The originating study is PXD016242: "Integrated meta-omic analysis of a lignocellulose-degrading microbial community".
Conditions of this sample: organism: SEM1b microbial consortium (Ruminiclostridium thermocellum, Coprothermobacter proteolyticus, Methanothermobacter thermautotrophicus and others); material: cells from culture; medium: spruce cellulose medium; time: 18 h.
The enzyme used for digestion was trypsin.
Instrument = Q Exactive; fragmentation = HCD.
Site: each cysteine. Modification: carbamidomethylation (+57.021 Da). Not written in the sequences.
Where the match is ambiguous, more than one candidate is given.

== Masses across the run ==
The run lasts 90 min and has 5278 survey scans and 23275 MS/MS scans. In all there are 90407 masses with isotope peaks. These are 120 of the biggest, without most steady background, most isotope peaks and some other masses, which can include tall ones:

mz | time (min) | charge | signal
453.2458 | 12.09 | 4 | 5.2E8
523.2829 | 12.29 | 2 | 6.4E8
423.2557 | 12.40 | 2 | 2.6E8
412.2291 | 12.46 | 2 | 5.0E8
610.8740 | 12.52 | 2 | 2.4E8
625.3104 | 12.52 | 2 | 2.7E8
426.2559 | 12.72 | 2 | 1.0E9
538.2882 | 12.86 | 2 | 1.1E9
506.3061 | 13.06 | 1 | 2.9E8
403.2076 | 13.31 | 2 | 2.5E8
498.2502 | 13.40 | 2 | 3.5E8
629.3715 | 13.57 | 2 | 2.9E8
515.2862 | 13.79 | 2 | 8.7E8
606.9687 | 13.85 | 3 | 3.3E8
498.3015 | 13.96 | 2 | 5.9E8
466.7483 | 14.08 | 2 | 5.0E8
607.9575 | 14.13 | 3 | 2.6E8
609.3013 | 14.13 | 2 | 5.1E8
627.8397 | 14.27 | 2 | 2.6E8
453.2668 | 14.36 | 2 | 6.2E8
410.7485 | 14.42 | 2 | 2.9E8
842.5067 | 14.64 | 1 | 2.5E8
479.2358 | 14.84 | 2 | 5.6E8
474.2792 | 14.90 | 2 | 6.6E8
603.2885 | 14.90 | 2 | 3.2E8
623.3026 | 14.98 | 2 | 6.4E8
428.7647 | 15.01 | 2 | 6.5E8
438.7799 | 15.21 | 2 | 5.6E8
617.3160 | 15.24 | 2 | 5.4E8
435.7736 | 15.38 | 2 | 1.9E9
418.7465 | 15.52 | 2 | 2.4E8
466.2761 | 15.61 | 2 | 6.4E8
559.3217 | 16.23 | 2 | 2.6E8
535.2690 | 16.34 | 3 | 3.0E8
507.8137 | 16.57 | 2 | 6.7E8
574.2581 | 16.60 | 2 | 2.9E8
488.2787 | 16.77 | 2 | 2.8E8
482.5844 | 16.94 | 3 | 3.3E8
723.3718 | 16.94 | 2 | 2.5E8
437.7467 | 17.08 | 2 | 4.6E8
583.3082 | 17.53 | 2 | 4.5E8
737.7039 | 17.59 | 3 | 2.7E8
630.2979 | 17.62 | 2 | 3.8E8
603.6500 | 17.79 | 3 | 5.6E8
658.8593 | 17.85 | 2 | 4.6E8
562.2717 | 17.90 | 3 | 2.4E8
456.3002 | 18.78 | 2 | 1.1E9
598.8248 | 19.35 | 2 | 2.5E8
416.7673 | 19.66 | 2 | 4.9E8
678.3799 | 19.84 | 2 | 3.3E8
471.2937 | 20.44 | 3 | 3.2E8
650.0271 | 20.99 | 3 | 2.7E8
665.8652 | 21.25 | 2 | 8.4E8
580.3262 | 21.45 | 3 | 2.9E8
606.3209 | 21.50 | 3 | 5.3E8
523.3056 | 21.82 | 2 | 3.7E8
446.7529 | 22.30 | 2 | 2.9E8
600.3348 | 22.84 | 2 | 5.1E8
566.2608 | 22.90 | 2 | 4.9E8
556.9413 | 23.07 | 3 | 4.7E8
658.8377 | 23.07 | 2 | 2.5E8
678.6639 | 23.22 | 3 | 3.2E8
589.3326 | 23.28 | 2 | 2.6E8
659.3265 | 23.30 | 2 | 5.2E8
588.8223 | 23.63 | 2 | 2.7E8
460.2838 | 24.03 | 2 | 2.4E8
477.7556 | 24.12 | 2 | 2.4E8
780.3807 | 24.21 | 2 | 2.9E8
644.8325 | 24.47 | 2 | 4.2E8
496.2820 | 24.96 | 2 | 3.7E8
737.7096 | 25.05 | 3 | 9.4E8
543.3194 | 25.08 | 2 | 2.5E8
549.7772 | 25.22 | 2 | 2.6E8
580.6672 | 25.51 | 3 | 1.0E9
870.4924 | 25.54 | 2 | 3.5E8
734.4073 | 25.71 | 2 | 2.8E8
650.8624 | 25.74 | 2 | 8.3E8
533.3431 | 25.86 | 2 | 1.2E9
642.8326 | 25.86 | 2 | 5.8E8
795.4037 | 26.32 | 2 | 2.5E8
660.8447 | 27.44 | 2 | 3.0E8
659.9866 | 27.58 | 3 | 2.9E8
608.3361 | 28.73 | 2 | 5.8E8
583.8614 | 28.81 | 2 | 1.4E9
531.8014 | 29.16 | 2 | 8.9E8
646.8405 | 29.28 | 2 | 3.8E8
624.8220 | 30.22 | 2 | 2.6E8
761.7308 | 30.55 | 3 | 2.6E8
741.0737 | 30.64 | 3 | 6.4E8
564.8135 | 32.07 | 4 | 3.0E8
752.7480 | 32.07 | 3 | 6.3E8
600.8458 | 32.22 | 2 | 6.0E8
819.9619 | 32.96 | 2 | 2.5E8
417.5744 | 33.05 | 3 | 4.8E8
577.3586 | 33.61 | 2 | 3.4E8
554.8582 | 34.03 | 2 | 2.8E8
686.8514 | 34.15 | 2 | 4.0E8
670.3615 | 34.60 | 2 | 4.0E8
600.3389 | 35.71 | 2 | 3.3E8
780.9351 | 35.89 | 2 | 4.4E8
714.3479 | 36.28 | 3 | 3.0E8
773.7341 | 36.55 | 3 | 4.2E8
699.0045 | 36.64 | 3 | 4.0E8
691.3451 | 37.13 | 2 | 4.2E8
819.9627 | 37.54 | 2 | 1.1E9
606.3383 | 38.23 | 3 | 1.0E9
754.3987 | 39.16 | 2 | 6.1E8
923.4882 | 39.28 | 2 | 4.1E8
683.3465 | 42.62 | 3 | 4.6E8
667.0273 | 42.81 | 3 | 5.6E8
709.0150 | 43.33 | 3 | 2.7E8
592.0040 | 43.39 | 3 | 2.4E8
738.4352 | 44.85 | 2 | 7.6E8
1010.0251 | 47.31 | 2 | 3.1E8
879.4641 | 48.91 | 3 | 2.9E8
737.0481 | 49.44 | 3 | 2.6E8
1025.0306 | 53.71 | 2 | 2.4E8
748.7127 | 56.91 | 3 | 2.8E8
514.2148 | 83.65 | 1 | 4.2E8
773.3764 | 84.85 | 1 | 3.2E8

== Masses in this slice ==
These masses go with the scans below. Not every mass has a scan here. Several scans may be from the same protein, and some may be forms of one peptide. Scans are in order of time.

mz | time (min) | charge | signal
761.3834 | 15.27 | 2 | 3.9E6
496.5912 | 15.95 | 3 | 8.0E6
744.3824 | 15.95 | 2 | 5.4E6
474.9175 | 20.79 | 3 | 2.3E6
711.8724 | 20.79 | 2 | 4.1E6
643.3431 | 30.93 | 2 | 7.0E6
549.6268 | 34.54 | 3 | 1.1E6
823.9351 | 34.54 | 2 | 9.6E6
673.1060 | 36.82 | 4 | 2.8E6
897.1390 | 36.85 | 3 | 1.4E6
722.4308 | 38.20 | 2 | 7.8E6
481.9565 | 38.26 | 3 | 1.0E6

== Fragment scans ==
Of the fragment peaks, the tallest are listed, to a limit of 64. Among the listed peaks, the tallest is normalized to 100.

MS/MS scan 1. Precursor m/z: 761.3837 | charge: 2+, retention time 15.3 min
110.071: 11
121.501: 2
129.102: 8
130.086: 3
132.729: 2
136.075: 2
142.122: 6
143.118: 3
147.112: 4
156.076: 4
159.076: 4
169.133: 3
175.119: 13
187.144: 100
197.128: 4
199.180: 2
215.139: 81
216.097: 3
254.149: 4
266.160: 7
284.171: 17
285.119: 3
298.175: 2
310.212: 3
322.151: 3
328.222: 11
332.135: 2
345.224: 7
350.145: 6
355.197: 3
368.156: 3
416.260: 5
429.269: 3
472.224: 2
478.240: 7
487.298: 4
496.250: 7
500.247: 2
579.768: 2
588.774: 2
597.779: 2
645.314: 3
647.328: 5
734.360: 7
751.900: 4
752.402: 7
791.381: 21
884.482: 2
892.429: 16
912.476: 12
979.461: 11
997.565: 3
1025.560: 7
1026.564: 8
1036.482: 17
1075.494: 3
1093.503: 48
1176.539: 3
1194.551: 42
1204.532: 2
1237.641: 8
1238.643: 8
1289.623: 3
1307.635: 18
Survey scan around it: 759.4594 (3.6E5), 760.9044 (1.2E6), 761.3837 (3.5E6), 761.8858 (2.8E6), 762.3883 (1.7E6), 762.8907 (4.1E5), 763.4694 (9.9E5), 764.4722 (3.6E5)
Best candidate: TILTGGSTGSCAAGIR [90%]
Protein: Proline dehydrogenase, beta subunit (COPRO5265_1206, B5Y9R7, Coprothermobacter proteolyticus)
Annotation: 159.076 (internal TG) | 175.119 (y1+) | 187.144 (a2+) | 197.128 (b2-H2O+) | 215.139 (b2+) | 216.097 (internal TGG) | 310.212 (b3-H2O+) | 328.222 (b3+) | 345.224 (y3+) | 416.260 (y4+) | 429.269 (b4+) | 487.298 (y5+) | 588.774 (y13-H2O++) | 597.779 (y13++) | 645.314 (y14-H2O++) | 647.328 (y6+) | 734.360 (y7+) | 791.381 (y8+) | 892.429 (y9+) | 979.461 (y10+) | 1036.482 (y11+) | 1075.494 (y12-H2O+) | 1093.503 (y12+) | 1176.539 (y13-H2O+) | 1194.551 (y13+) | 1289.623 (y14-H2O+) | 1307.635 (y14+)

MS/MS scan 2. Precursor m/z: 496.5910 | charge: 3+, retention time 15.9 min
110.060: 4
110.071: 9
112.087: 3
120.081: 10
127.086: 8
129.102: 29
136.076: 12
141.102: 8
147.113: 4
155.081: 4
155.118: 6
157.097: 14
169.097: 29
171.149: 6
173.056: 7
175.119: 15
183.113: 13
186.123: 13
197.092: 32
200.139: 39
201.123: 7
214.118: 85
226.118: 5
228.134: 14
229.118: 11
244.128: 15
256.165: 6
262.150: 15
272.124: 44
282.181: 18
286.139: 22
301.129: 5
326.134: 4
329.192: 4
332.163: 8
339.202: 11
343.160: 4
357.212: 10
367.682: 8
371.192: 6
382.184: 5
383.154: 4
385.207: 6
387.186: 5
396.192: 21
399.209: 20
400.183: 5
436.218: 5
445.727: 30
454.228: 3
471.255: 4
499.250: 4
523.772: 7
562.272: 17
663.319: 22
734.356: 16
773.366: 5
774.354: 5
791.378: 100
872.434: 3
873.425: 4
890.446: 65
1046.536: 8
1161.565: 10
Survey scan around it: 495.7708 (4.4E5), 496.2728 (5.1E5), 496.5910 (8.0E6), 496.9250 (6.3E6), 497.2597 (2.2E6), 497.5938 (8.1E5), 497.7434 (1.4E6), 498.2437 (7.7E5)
Best candidate: VNIDGVVGATYHSR [99%]
Protein: Proline dehydrogenase, beta subunit (COPRO5265_1206, B5Y9R7, Coprothermobacter proteolyticus)
Annotation: 110.071 (imm. H) | 112.087 (imm. R-NH3) | 129.102 (internal GV-CO) | 136.076 (imm. Y) | 157.097 (internal GV) | 173.056 (internal DG) | 175.119 (y1+) | 186.123 (a2+) | 197.092 (b2-NH3+) | 200.139 (internal NI-CO) | 201.123 (internal ID-CO) | 214.118 (b2+) | 228.134 (internal NI) | 229.118 (internal ID) | 256.165 (internal GVV) | 262.150 (y2+) | 272.124 (internal DGV) | 286.139 (internal IDG) | 301.129 (internal YH) | 332.163 (y5++) | 343.160 (internal NID) | 367.682 (y6++) | 371.192 (internal DGVV) | 382.184 (y3-NH3+) | 385.207 (internal IDGV) | 387.186 (y7-H2O++) | 396.192 (y7++) | 399.209 (y3+) | 400.183 (internal NIDG) | 445.727 (y8++) | 471.255 (a5+) | 499.250 (b5+) | 523.772 (y10++) | 562.272 (y4+) | 663.319 (y5+) | 734.356 (y6+) | 773.366 (y7-H2O+) | 774.354 (y7-NH3+) | 791.378 (y7+) | 872.434 (y8-H2O+) | 873.425 (y8-NH3+) | 890.446 (y8+) | 1046.536 (y10+) | 1161.565 (y11+)

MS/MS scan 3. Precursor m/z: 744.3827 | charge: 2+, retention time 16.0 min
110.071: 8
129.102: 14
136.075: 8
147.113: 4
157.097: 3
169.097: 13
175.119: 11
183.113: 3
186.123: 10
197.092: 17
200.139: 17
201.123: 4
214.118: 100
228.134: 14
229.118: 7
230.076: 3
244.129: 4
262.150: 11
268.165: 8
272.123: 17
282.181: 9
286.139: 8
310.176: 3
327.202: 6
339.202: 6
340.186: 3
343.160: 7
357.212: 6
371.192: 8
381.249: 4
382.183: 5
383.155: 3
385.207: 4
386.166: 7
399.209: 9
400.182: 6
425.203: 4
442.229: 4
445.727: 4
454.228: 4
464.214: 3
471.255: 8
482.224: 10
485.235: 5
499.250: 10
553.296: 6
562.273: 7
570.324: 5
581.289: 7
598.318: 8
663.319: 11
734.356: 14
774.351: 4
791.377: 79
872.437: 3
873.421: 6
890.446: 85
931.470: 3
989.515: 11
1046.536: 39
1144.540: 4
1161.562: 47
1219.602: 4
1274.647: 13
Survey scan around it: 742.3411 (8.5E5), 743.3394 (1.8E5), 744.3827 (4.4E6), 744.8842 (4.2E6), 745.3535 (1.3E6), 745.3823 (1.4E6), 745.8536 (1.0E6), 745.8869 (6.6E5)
The same neutral mass as scan 2, in a different charge state and at about the same time. Shared peaks include that scan's y4+, y5+, y6+, y7+, y8+, y8++, y10+ and y11+.
Best candidate: VNIDGVVGATYHSR [99%]
Protein: Proline dehydrogenase, beta subunit (COPRO5265_1206, B5Y9R7, Coprothermobacter proteolyticus)
Annotation: 110.071 (imm. H) | 129.102 (internal GV-CO) | 136.075 (imm. Y) | 157.097 (internal GV) | 175.119 (y1+) | 186.123 (a2+) | 197.092 (b2-NH3+) | 200.139 (internal NI-CO) | 201.123 (internal ID-CO) | 214.118 (b2+) | 228.134 (internal NI) | 229.118 (internal ID) | 262.150 (y2+) | 272.123 (internal DGV) | 286.139 (internal IDG) | 310.176 (b3-NH3+) | 327.202 (b3+) | 343.160 (internal NID) | 371.192 (internal DGVV) | 382.183 (y3-NH3+) | 385.207 (internal IDGV) | 399.209 (y3+) | 400.182 (internal NIDG) | 425.203 (b4-NH3+) | 442.229 (b4+) | 445.727 (y8++) | 471.255 (a5+) | 482.224 (b5-NH3+) | 499.250 (b5+) | 562.273 (y4+) | 570.324 (a6+) | 581.289 (y11++) | 598.318 (b6+) | 663.319 (y5+) | 734.356 (y6+) | 774.351 (y7-NH3+) | 791.377 (y7+) | 872.437 (y8-H2O+) | 873.421 (y8-NH3+) | 890.446 (y8+) | 989.515 (y9+) | 1046.536 (y10+) | 1144.540 (y11-NH3+) | 1161.562 (y11+) | 1274.647 (y12+)

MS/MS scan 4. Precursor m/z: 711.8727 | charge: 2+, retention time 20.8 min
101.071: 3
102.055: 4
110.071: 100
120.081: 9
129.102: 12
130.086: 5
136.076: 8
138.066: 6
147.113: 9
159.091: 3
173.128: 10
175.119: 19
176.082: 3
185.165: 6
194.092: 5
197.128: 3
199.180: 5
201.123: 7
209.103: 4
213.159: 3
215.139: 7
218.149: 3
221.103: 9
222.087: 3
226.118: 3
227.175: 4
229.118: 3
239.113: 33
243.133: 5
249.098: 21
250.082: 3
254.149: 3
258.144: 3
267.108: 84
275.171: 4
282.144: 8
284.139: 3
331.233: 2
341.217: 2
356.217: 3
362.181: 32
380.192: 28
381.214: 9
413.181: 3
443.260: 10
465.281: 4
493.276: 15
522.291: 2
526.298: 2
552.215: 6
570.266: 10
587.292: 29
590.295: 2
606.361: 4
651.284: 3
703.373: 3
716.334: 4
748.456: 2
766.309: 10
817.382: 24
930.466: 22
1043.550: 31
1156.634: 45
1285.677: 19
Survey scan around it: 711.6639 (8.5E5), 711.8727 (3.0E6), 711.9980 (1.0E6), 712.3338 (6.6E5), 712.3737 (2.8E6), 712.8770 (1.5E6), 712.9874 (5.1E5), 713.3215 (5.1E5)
Best candidate: HEILITEPWER [99%]
Protein: Proline dehydrogenase, beta subunit (COPRO5265_1206, B5Y9R7, Coprothermobacter proteolyticus)
Annotation: 102.055 (imm. E) | 110.071 (imm. H) | 159.091 (imm. W) | 175.119 (y1+) | 197.128 (internal IT-H2O) | 199.180 (internal IL-CO) | 215.139 (internal IT) | 227.175 (internal IL) | 239.113 (a2+) | 243.133 (internal EI) | 249.098 (b2-H2O+) | 267.108 (b2+) | 284.139 (internal PW) | 356.217 (internal EIL) | 362.181 (b3-H2O+) | 380.192 (b3+) | 413.181 (internal EPW) | 465.281 (a4+) | 493.276 (b4+) | 570.266 (y4-NH3+) | 587.292 (y4+) | 606.361 (b5+) | 716.334 (y5+) | 817.382 (y6+) | 930.466 (y7+) | 1043.550 (y8+) | 1156.634 (y9+) | 1285.677 (y10+)

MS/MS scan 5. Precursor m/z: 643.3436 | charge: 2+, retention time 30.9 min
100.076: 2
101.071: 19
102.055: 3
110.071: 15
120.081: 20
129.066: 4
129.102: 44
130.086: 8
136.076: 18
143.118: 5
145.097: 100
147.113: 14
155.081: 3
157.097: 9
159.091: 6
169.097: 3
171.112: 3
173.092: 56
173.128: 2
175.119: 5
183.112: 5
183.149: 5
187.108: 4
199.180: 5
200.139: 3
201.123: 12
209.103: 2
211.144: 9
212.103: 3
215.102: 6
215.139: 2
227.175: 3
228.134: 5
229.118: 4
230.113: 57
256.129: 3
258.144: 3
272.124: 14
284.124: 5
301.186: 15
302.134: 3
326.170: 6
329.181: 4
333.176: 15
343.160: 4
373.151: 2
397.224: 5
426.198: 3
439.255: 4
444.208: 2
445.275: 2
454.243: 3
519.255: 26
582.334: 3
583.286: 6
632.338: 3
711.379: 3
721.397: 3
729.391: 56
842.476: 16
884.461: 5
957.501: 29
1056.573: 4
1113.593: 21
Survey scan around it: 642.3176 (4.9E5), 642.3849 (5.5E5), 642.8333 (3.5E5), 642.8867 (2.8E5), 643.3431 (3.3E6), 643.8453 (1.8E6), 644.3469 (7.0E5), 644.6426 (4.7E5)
Best candidate: TAGVDLPLWGEK [99%]
Protein: Proline dehydrogenase, beta subunit (COPRO5265_1206, B5Y9R7, Coprothermobacter proteolyticus)
Annotation: 101.071 (internal AG-CO) | 102.055 (imm. E) | 129.066 (internal AG) | 129.102 (y1-H2O+) | 130.086 (y1-NH3+) | 145.097 (a2+) | 147.113 (y1+) | 155.081 (b2-H2O+) | 157.097 (internal GV) | 159.091 (imm. W) | 173.092 (b2+) | 183.149 (internal LP-CO) | 187.108 (internal VD-CO) | 201.123 (internal DL-CO) | 211.144 (internal LP) | 212.103 (b3-H2O+) | 215.102 (internal VD) | 228.134 (internal AGV) | 229.118 (internal DL) | 230.113 (b3+) | 258.144 (y2-H2O+) | 272.124 (internal GVD) | 301.186 (a4+) | 326.170 (internal DLP) | 329.181 (b4+) | 333.176 (y3+) | 343.160 (internal AGVD) | 373.151 (internal WGE) | 397.224 (internal PLW) | 426.198 (b5-H2O+) | 439.255 (internal DLPL) | 444.208 (b5+) | 454.243 (internal PLWG) | 519.255 (y4+) | 583.286 (internal PLWGE) | 632.338 (y5+) | 711.379 (y6-H2O+) | 729.391 (y6+) | 842.476 (y7+) | 957.501 (y8+) | 1056.573 (y9+) | 1113.593 (y10+)

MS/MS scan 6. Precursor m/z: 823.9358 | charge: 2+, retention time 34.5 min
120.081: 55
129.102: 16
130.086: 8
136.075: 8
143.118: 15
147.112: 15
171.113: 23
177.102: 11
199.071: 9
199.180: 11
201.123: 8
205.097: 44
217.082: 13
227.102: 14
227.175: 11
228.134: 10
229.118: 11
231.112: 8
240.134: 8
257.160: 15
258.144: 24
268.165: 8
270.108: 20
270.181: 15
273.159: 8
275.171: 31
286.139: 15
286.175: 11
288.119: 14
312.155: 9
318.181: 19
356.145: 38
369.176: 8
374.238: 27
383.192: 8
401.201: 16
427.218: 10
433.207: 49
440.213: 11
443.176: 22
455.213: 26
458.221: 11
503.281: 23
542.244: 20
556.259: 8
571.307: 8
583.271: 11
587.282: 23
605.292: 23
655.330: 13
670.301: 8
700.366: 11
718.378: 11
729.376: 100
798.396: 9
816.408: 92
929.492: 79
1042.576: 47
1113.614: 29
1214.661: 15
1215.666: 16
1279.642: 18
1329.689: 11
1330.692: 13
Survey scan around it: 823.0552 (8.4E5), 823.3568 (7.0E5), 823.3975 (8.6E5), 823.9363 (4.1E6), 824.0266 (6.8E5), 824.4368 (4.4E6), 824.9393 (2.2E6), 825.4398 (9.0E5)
Best candidate: FGLDTAILSPEEVQK [99%]
Protein: Proline dehydrogenase, beta subunit (COPRO5265_1206, B5Y9R7, Coprothermobacter proteolyticus)
Annotation: 120.081 (imm. F) | 129.102 (y1-H2O+) | 130.086 (y1-NH3+) | 143.118 (internal GL-CO) | 147.112 (y1+) | 171.113 (internal GL) | 177.102 (a2+) | 199.071 (internal DT-H2O) | 199.180 (internal IL-CO) | 201.123 (internal LS) | 205.097 (b2+) | 217.082 (internal DT) | 227.102 (internal PE) | 227.175 (internal IL) | 228.134 (internal VQ) | 229.118 (internal LD) | 257.160 (y2-H2O+) | 258.144 (y2-NH3+) | 268.165 (internal TAI-H2O) | 270.108 (internal DTA-H2O) | 275.171 (y2+) | 286.139 (internal GLD) | 286.175 (internal TAI) | 288.119 (internal DTA) | 318.181 (b3+) | 356.145 (internal PEE) | 374.238 (y3+) | 401.201 (internal LDTA) | 427.218 (internal LSPE) | 433.207 (b4+) | 443.176 (internal SPEE) | 455.213 (internal PEEV) | 503.281 (y4+) | 583.271 (internal PEEVQ) | 587.282 (b6-H2O+) | 605.292 (b6+) | 700.366 (b7-H2O+) | 718.378 (b7+) | 729.376 (y6+) | 798.396 (y7-H2O+) | 816.408 (y7+) | 929.492 (y8+) | 1042.576 (y9+) | 1113.614 (y10+) | 1214.661 (y11+) | 1215.666 (y11+ isotope) | 1329.689 (y12+) | 1330.692 (y12+ isotope)

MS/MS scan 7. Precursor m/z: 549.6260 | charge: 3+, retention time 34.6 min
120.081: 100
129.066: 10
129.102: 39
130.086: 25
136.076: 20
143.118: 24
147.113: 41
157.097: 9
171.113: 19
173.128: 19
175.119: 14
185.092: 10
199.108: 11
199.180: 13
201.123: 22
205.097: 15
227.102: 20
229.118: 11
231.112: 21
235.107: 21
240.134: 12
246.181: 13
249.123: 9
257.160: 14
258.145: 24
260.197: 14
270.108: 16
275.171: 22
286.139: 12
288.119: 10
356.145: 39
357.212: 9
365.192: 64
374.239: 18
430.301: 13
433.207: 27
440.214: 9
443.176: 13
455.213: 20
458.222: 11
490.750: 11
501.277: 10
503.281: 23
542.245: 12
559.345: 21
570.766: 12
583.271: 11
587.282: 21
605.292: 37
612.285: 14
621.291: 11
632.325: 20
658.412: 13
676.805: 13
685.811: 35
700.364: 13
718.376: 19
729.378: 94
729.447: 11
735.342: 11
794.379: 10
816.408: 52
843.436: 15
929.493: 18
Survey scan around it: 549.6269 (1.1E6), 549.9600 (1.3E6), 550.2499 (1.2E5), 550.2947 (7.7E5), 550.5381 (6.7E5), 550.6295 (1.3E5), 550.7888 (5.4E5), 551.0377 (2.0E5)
Same neutral mass as scan 6, at another charge and at about the same time. Recurring here: that scan's b7+, y1+, y2+, y3+, y4+, y6+, y7+ and y8+.
Best candidate: FGLDTAILSPEEVQK [99%]
Protein: Proline dehydrogenase, beta subunit (COPRO5265_1206, B5Y9R7, Coprothermobacter proteolyticus)
Annotation: 120.081 (imm. F) | 129.102 (y1-H2O+) | 130.086 (y1-NH3+) | 143.118 (internal GL-CO) | 147.113 (y1+) | 157.097 (internal SP-CO) | 171.113 (internal GL) | 173.128 (internal LS-CO) | 185.092 (internal SP) | 199.108 (internal PE-CO) | 201.123 (internal LS) | 205.097 (b2+) | 227.102 (internal PE) | 229.118 (internal LD) | 257.160 (y2-H2O+) | 258.145 (y2-NH3+) | 270.108 (internal DTA-H2O) | 275.171 (y2+) | 286.139 (internal GLD) | 288.119 (internal DTA) | 356.145 (internal PEE) | 357.212 (y3-NH3+) | 365.192 (y6++) | 374.239 (y3+) | 433.207 (b4+) | 443.176 (internal SPEE) | 455.213 (internal PEEV) | 503.281 (y4+) | 583.271 (internal PEEVQ) | 587.282 (b6-H2O+) | 605.292 (b6+) | 632.325 (y5+) | 700.364 (b7-H2O+) | 718.376 (b7+) | 729.378 (y6+) | 816.408 (y7+) | 929.493 (y8+)

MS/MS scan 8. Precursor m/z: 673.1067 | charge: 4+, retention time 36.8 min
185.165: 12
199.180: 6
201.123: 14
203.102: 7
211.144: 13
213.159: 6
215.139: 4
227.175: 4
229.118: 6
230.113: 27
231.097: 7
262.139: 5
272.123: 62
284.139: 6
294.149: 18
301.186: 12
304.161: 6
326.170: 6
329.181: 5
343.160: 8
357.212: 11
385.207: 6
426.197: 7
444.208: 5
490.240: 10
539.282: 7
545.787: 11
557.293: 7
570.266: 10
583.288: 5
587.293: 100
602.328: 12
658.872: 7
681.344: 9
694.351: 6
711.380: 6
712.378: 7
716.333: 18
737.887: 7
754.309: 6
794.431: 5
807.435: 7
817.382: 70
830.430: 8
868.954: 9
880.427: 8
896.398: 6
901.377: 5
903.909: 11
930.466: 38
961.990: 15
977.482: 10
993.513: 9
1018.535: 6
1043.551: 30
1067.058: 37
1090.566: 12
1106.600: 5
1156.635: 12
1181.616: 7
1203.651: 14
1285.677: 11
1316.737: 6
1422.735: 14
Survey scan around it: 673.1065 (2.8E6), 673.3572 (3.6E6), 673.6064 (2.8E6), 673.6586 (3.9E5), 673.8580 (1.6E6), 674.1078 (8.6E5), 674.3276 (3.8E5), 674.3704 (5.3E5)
Compared with scan 4, this peptide measures about 1266.67 Da heavier. Shared peaks include that scan's y4+, y5+, y6+, y7+, y8+, y9+ and y10+.
Best candidate: TAGVDLPLWGEKHEILITEPWER [99%]
Protein: Proline dehydrogenase, beta subunit (COPRO5265_1206, B5Y9R7, Coprothermobacter proteolyticus)
Annotation: 199.180 (internal IL-CO) | 201.123 (internal DL-CO) | 203.102 (internal TE-CO) | 211.144 (internal LP) | 215.139 (internal IT) | 227.175 (internal IL) | 229.118 (internal DL) | 230.113 (b3+) | 231.097 (internal TE) | 272.123 (internal GVD) | 284.139 (internal PW) | 294.149 (y4++) | 301.186 (a4+) | 304.161 (y2+) | 326.170 (internal DLP) | 329.181 (b4+) | 343.160 (internal AGVD) | 385.207 (internal GVDL) | 426.197 (b5-H2O+) | 444.208 (b5+) | 490.240 (y3+) | 539.282 (b6-H2O+) | 557.293 (b6+) | 570.266 (y4-NH3+) | 583.288 (internal PLWGE) | 587.293 (y4+) | 694.351 (b13-NH3++) | 711.380 (internal PLWGEK) | 716.333 (y5+) | 817.382 (y6+) | 868.954 (y14++) | 930.466 (y7+) | 961.990 (y15++) | 1018.535 (y16++) | 1043.551 (y8+) | 1067.058 (y17++) | 1156.635 (y9+) | 1285.677 (y10+) | 1422.735 (y11+)

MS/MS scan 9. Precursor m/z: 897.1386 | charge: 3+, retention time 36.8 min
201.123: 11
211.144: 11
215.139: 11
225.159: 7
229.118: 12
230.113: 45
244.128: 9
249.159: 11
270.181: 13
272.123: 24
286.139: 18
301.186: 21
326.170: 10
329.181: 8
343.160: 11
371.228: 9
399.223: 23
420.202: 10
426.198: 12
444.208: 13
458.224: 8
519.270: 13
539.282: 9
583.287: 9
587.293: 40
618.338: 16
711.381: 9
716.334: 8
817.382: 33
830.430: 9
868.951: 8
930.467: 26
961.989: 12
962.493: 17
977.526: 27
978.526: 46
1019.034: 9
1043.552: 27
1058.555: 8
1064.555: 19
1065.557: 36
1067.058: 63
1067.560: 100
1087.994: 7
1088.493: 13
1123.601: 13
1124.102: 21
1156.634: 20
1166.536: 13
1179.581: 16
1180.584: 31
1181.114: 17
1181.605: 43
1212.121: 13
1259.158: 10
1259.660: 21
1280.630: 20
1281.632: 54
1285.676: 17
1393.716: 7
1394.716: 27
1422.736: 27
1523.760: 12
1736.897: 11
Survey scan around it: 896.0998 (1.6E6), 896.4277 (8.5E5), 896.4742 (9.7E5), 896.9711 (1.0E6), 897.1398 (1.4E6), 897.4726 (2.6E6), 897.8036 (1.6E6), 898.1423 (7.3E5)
Same neutral mass as scan 8, at another charge and at about the same time. The peaks in common include scan 8's y7+, y8+, y9+, y10+, y11+, y14++, y15++ and y17++.
Best candidate: TAGVDLPLWGEKHEILITEPWER [99%]
Protein: Proline dehydrogenase, beta subunit (COPRO5265_1206, B5Y9R7, Coprothermobacter proteolyticus)
Annotation: 230.113 (b3+) | 272.123 (internal GVD) | 301.186 (a4+) | 326.170 (internal DLP) | 329.181 (b4+) | 343.160 (internal AGVD) | 426.198 (b5-H2O+) | 444.208 (b5+) | 539.282 (b6-H2O+) | 583.287 (internal PLWGE) | 587.293 (y4+) | 711.381 (internal PLWGEK) | 716.334 (y5+) | 817.382 (y6+) | 868.951 (y14++) | 930.467 (y7+) | 961.989 (y15++) | 962.493 (y15++ isotope) | 978.526 (b18-H2O++) | 1043.552 (y8+) | 1058.555 (y17-NH3++) | 1067.058 (y17++) | 1067.560 (y17++ isotope) | 1123.601 (y18++) | 1124.102 (y18++ isotope) | 1156.634 (y9+) | 1181.114 (y19++) | 1259.158 (y21++) | 1259.660 (y21++ isotope) | 1285.676 (y10+) | 1422.736 (y11+) | 1736.897 (y14+)
Probable second peptide in the scan: IGVELTDSPYVVVNMR [z=2] - 270.181 (b3+) | 399.223 (b4+) | 420.202 (y3+) | 519.270 (y4+) | 618.338 (y5+) | 977.526 (y8+) | 1064.555 (y9+) | 1179.581 (y10+) | 1280.630 (y11+) | 1393.716 (y12+)

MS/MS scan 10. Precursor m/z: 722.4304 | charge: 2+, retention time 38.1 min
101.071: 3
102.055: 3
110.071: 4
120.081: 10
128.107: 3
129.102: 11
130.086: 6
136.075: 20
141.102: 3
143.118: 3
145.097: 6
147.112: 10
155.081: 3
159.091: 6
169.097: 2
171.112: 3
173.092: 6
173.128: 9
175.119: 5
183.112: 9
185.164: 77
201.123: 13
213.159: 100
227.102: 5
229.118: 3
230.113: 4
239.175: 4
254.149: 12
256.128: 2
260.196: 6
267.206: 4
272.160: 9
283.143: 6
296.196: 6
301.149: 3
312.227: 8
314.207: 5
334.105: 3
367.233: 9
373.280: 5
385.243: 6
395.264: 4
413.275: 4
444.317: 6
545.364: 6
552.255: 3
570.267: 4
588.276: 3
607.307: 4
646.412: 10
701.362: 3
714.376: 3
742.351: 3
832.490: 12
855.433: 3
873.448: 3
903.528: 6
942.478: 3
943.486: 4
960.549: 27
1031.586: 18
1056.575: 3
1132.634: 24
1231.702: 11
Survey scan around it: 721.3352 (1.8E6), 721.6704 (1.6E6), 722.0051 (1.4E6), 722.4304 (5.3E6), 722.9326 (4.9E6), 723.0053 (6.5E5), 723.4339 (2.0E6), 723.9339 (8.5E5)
Best candidate: VLVTAGAWTTALLK [99%]
Protein: Proline dehydrogenase, beta subunit (COPRO5265_1206, B5Y9R7, Coprothermobacter proteolyticus)
Annotation: 129.102 (y1-H2O+) | 130.086 (y1-NH3+) | 145.097 (internal TA-CO) | 147.112 (y1+) | 155.081 (internal TA-H2O) | 159.091 (imm. W) | 173.092 (internal TA) | 173.128 (internal VT-CO) | 183.112 (internal VT-H2O) | 185.164 (a2+) | 201.123 (internal VT) | 213.159 (b2+) | 230.113 (internal TAG) | 254.149 (internal VTA-H2O) | 260.196 (y2+) | 272.160 (internal VTA) | 296.196 (internal LVT-H2O) | 301.149 (internal TAGA) | 312.227 (b3+) | 314.207 (internal LVT) | 373.280 (y3+) | 385.243 (internal LVTA) | 395.264 (b4-H2O+) | 413.275 (b4+) | 444.317 (y4+) | 545.364 (y5+) | 646.412 (y6+) | 832.490 (y7+) | 903.528 (y8+) | 960.549 (y9+) | 1031.586 (y10+) | 1132.634 (y11+) | 1231.702 (y12+)

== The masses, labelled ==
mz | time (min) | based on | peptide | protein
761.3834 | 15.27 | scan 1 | TILTGGSTGSCAAGIR | Proline dehydrogenase, beta subunit (B5Y9R7)
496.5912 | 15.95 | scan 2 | VNIDGVVGATYHSR | Proline dehydrogenase, beta subunit (B5Y9R7)
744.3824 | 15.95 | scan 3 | VNIDGVVGATYHSR | Proline dehydrogenase, beta subunit (B5Y9R7)
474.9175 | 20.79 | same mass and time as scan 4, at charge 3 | HEILITEPWER | Proline dehydrogenase, beta subunit (B5Y9R7)
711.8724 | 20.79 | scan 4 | HEILITEPWER | Proline dehydrogenase, beta subunit (B5Y9R7)
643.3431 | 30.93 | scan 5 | TAGVDLPLWGEK | Proline dehydrogenase, beta subunit (B5Y9R7)
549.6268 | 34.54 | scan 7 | FGLDTAILSPEEVQK | Proline dehydrogenase, beta subunit (B5Y9R7)
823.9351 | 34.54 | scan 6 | FGLDTAILSPEEVQK | Proline dehydrogenase, beta subunit (B5Y9R7)
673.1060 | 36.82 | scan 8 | TAGVDLPLWGEKHEILITEPWER | Proline dehydrogenase, beta subunit (B5Y9R7)
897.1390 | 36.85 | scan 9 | TAGVDLPLWGEKHEILITEPWER | Proline dehydrogenase, beta subunit (B5Y9R7)
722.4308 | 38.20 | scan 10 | VLVTAGAWTTALLK | Proline dehydrogenase, beta subunit (B5Y9R7)
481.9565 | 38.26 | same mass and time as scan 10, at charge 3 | VLVTAGAWTTALLK | Proline dehydrogenase, beta subunit (B5Y9R7)

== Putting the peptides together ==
- Scans 1, 2, 3, 4, 5, 6, 7, 8, 9 and 10: 7 peptides of Proline dehydrogenase, beta subunit (COPRO5265_1206, B5Y9R7, Coprothermobacter proteolyticus). These scans cover residues 35-50, 113-127, 132-145 and 201-237 of its 388 residues.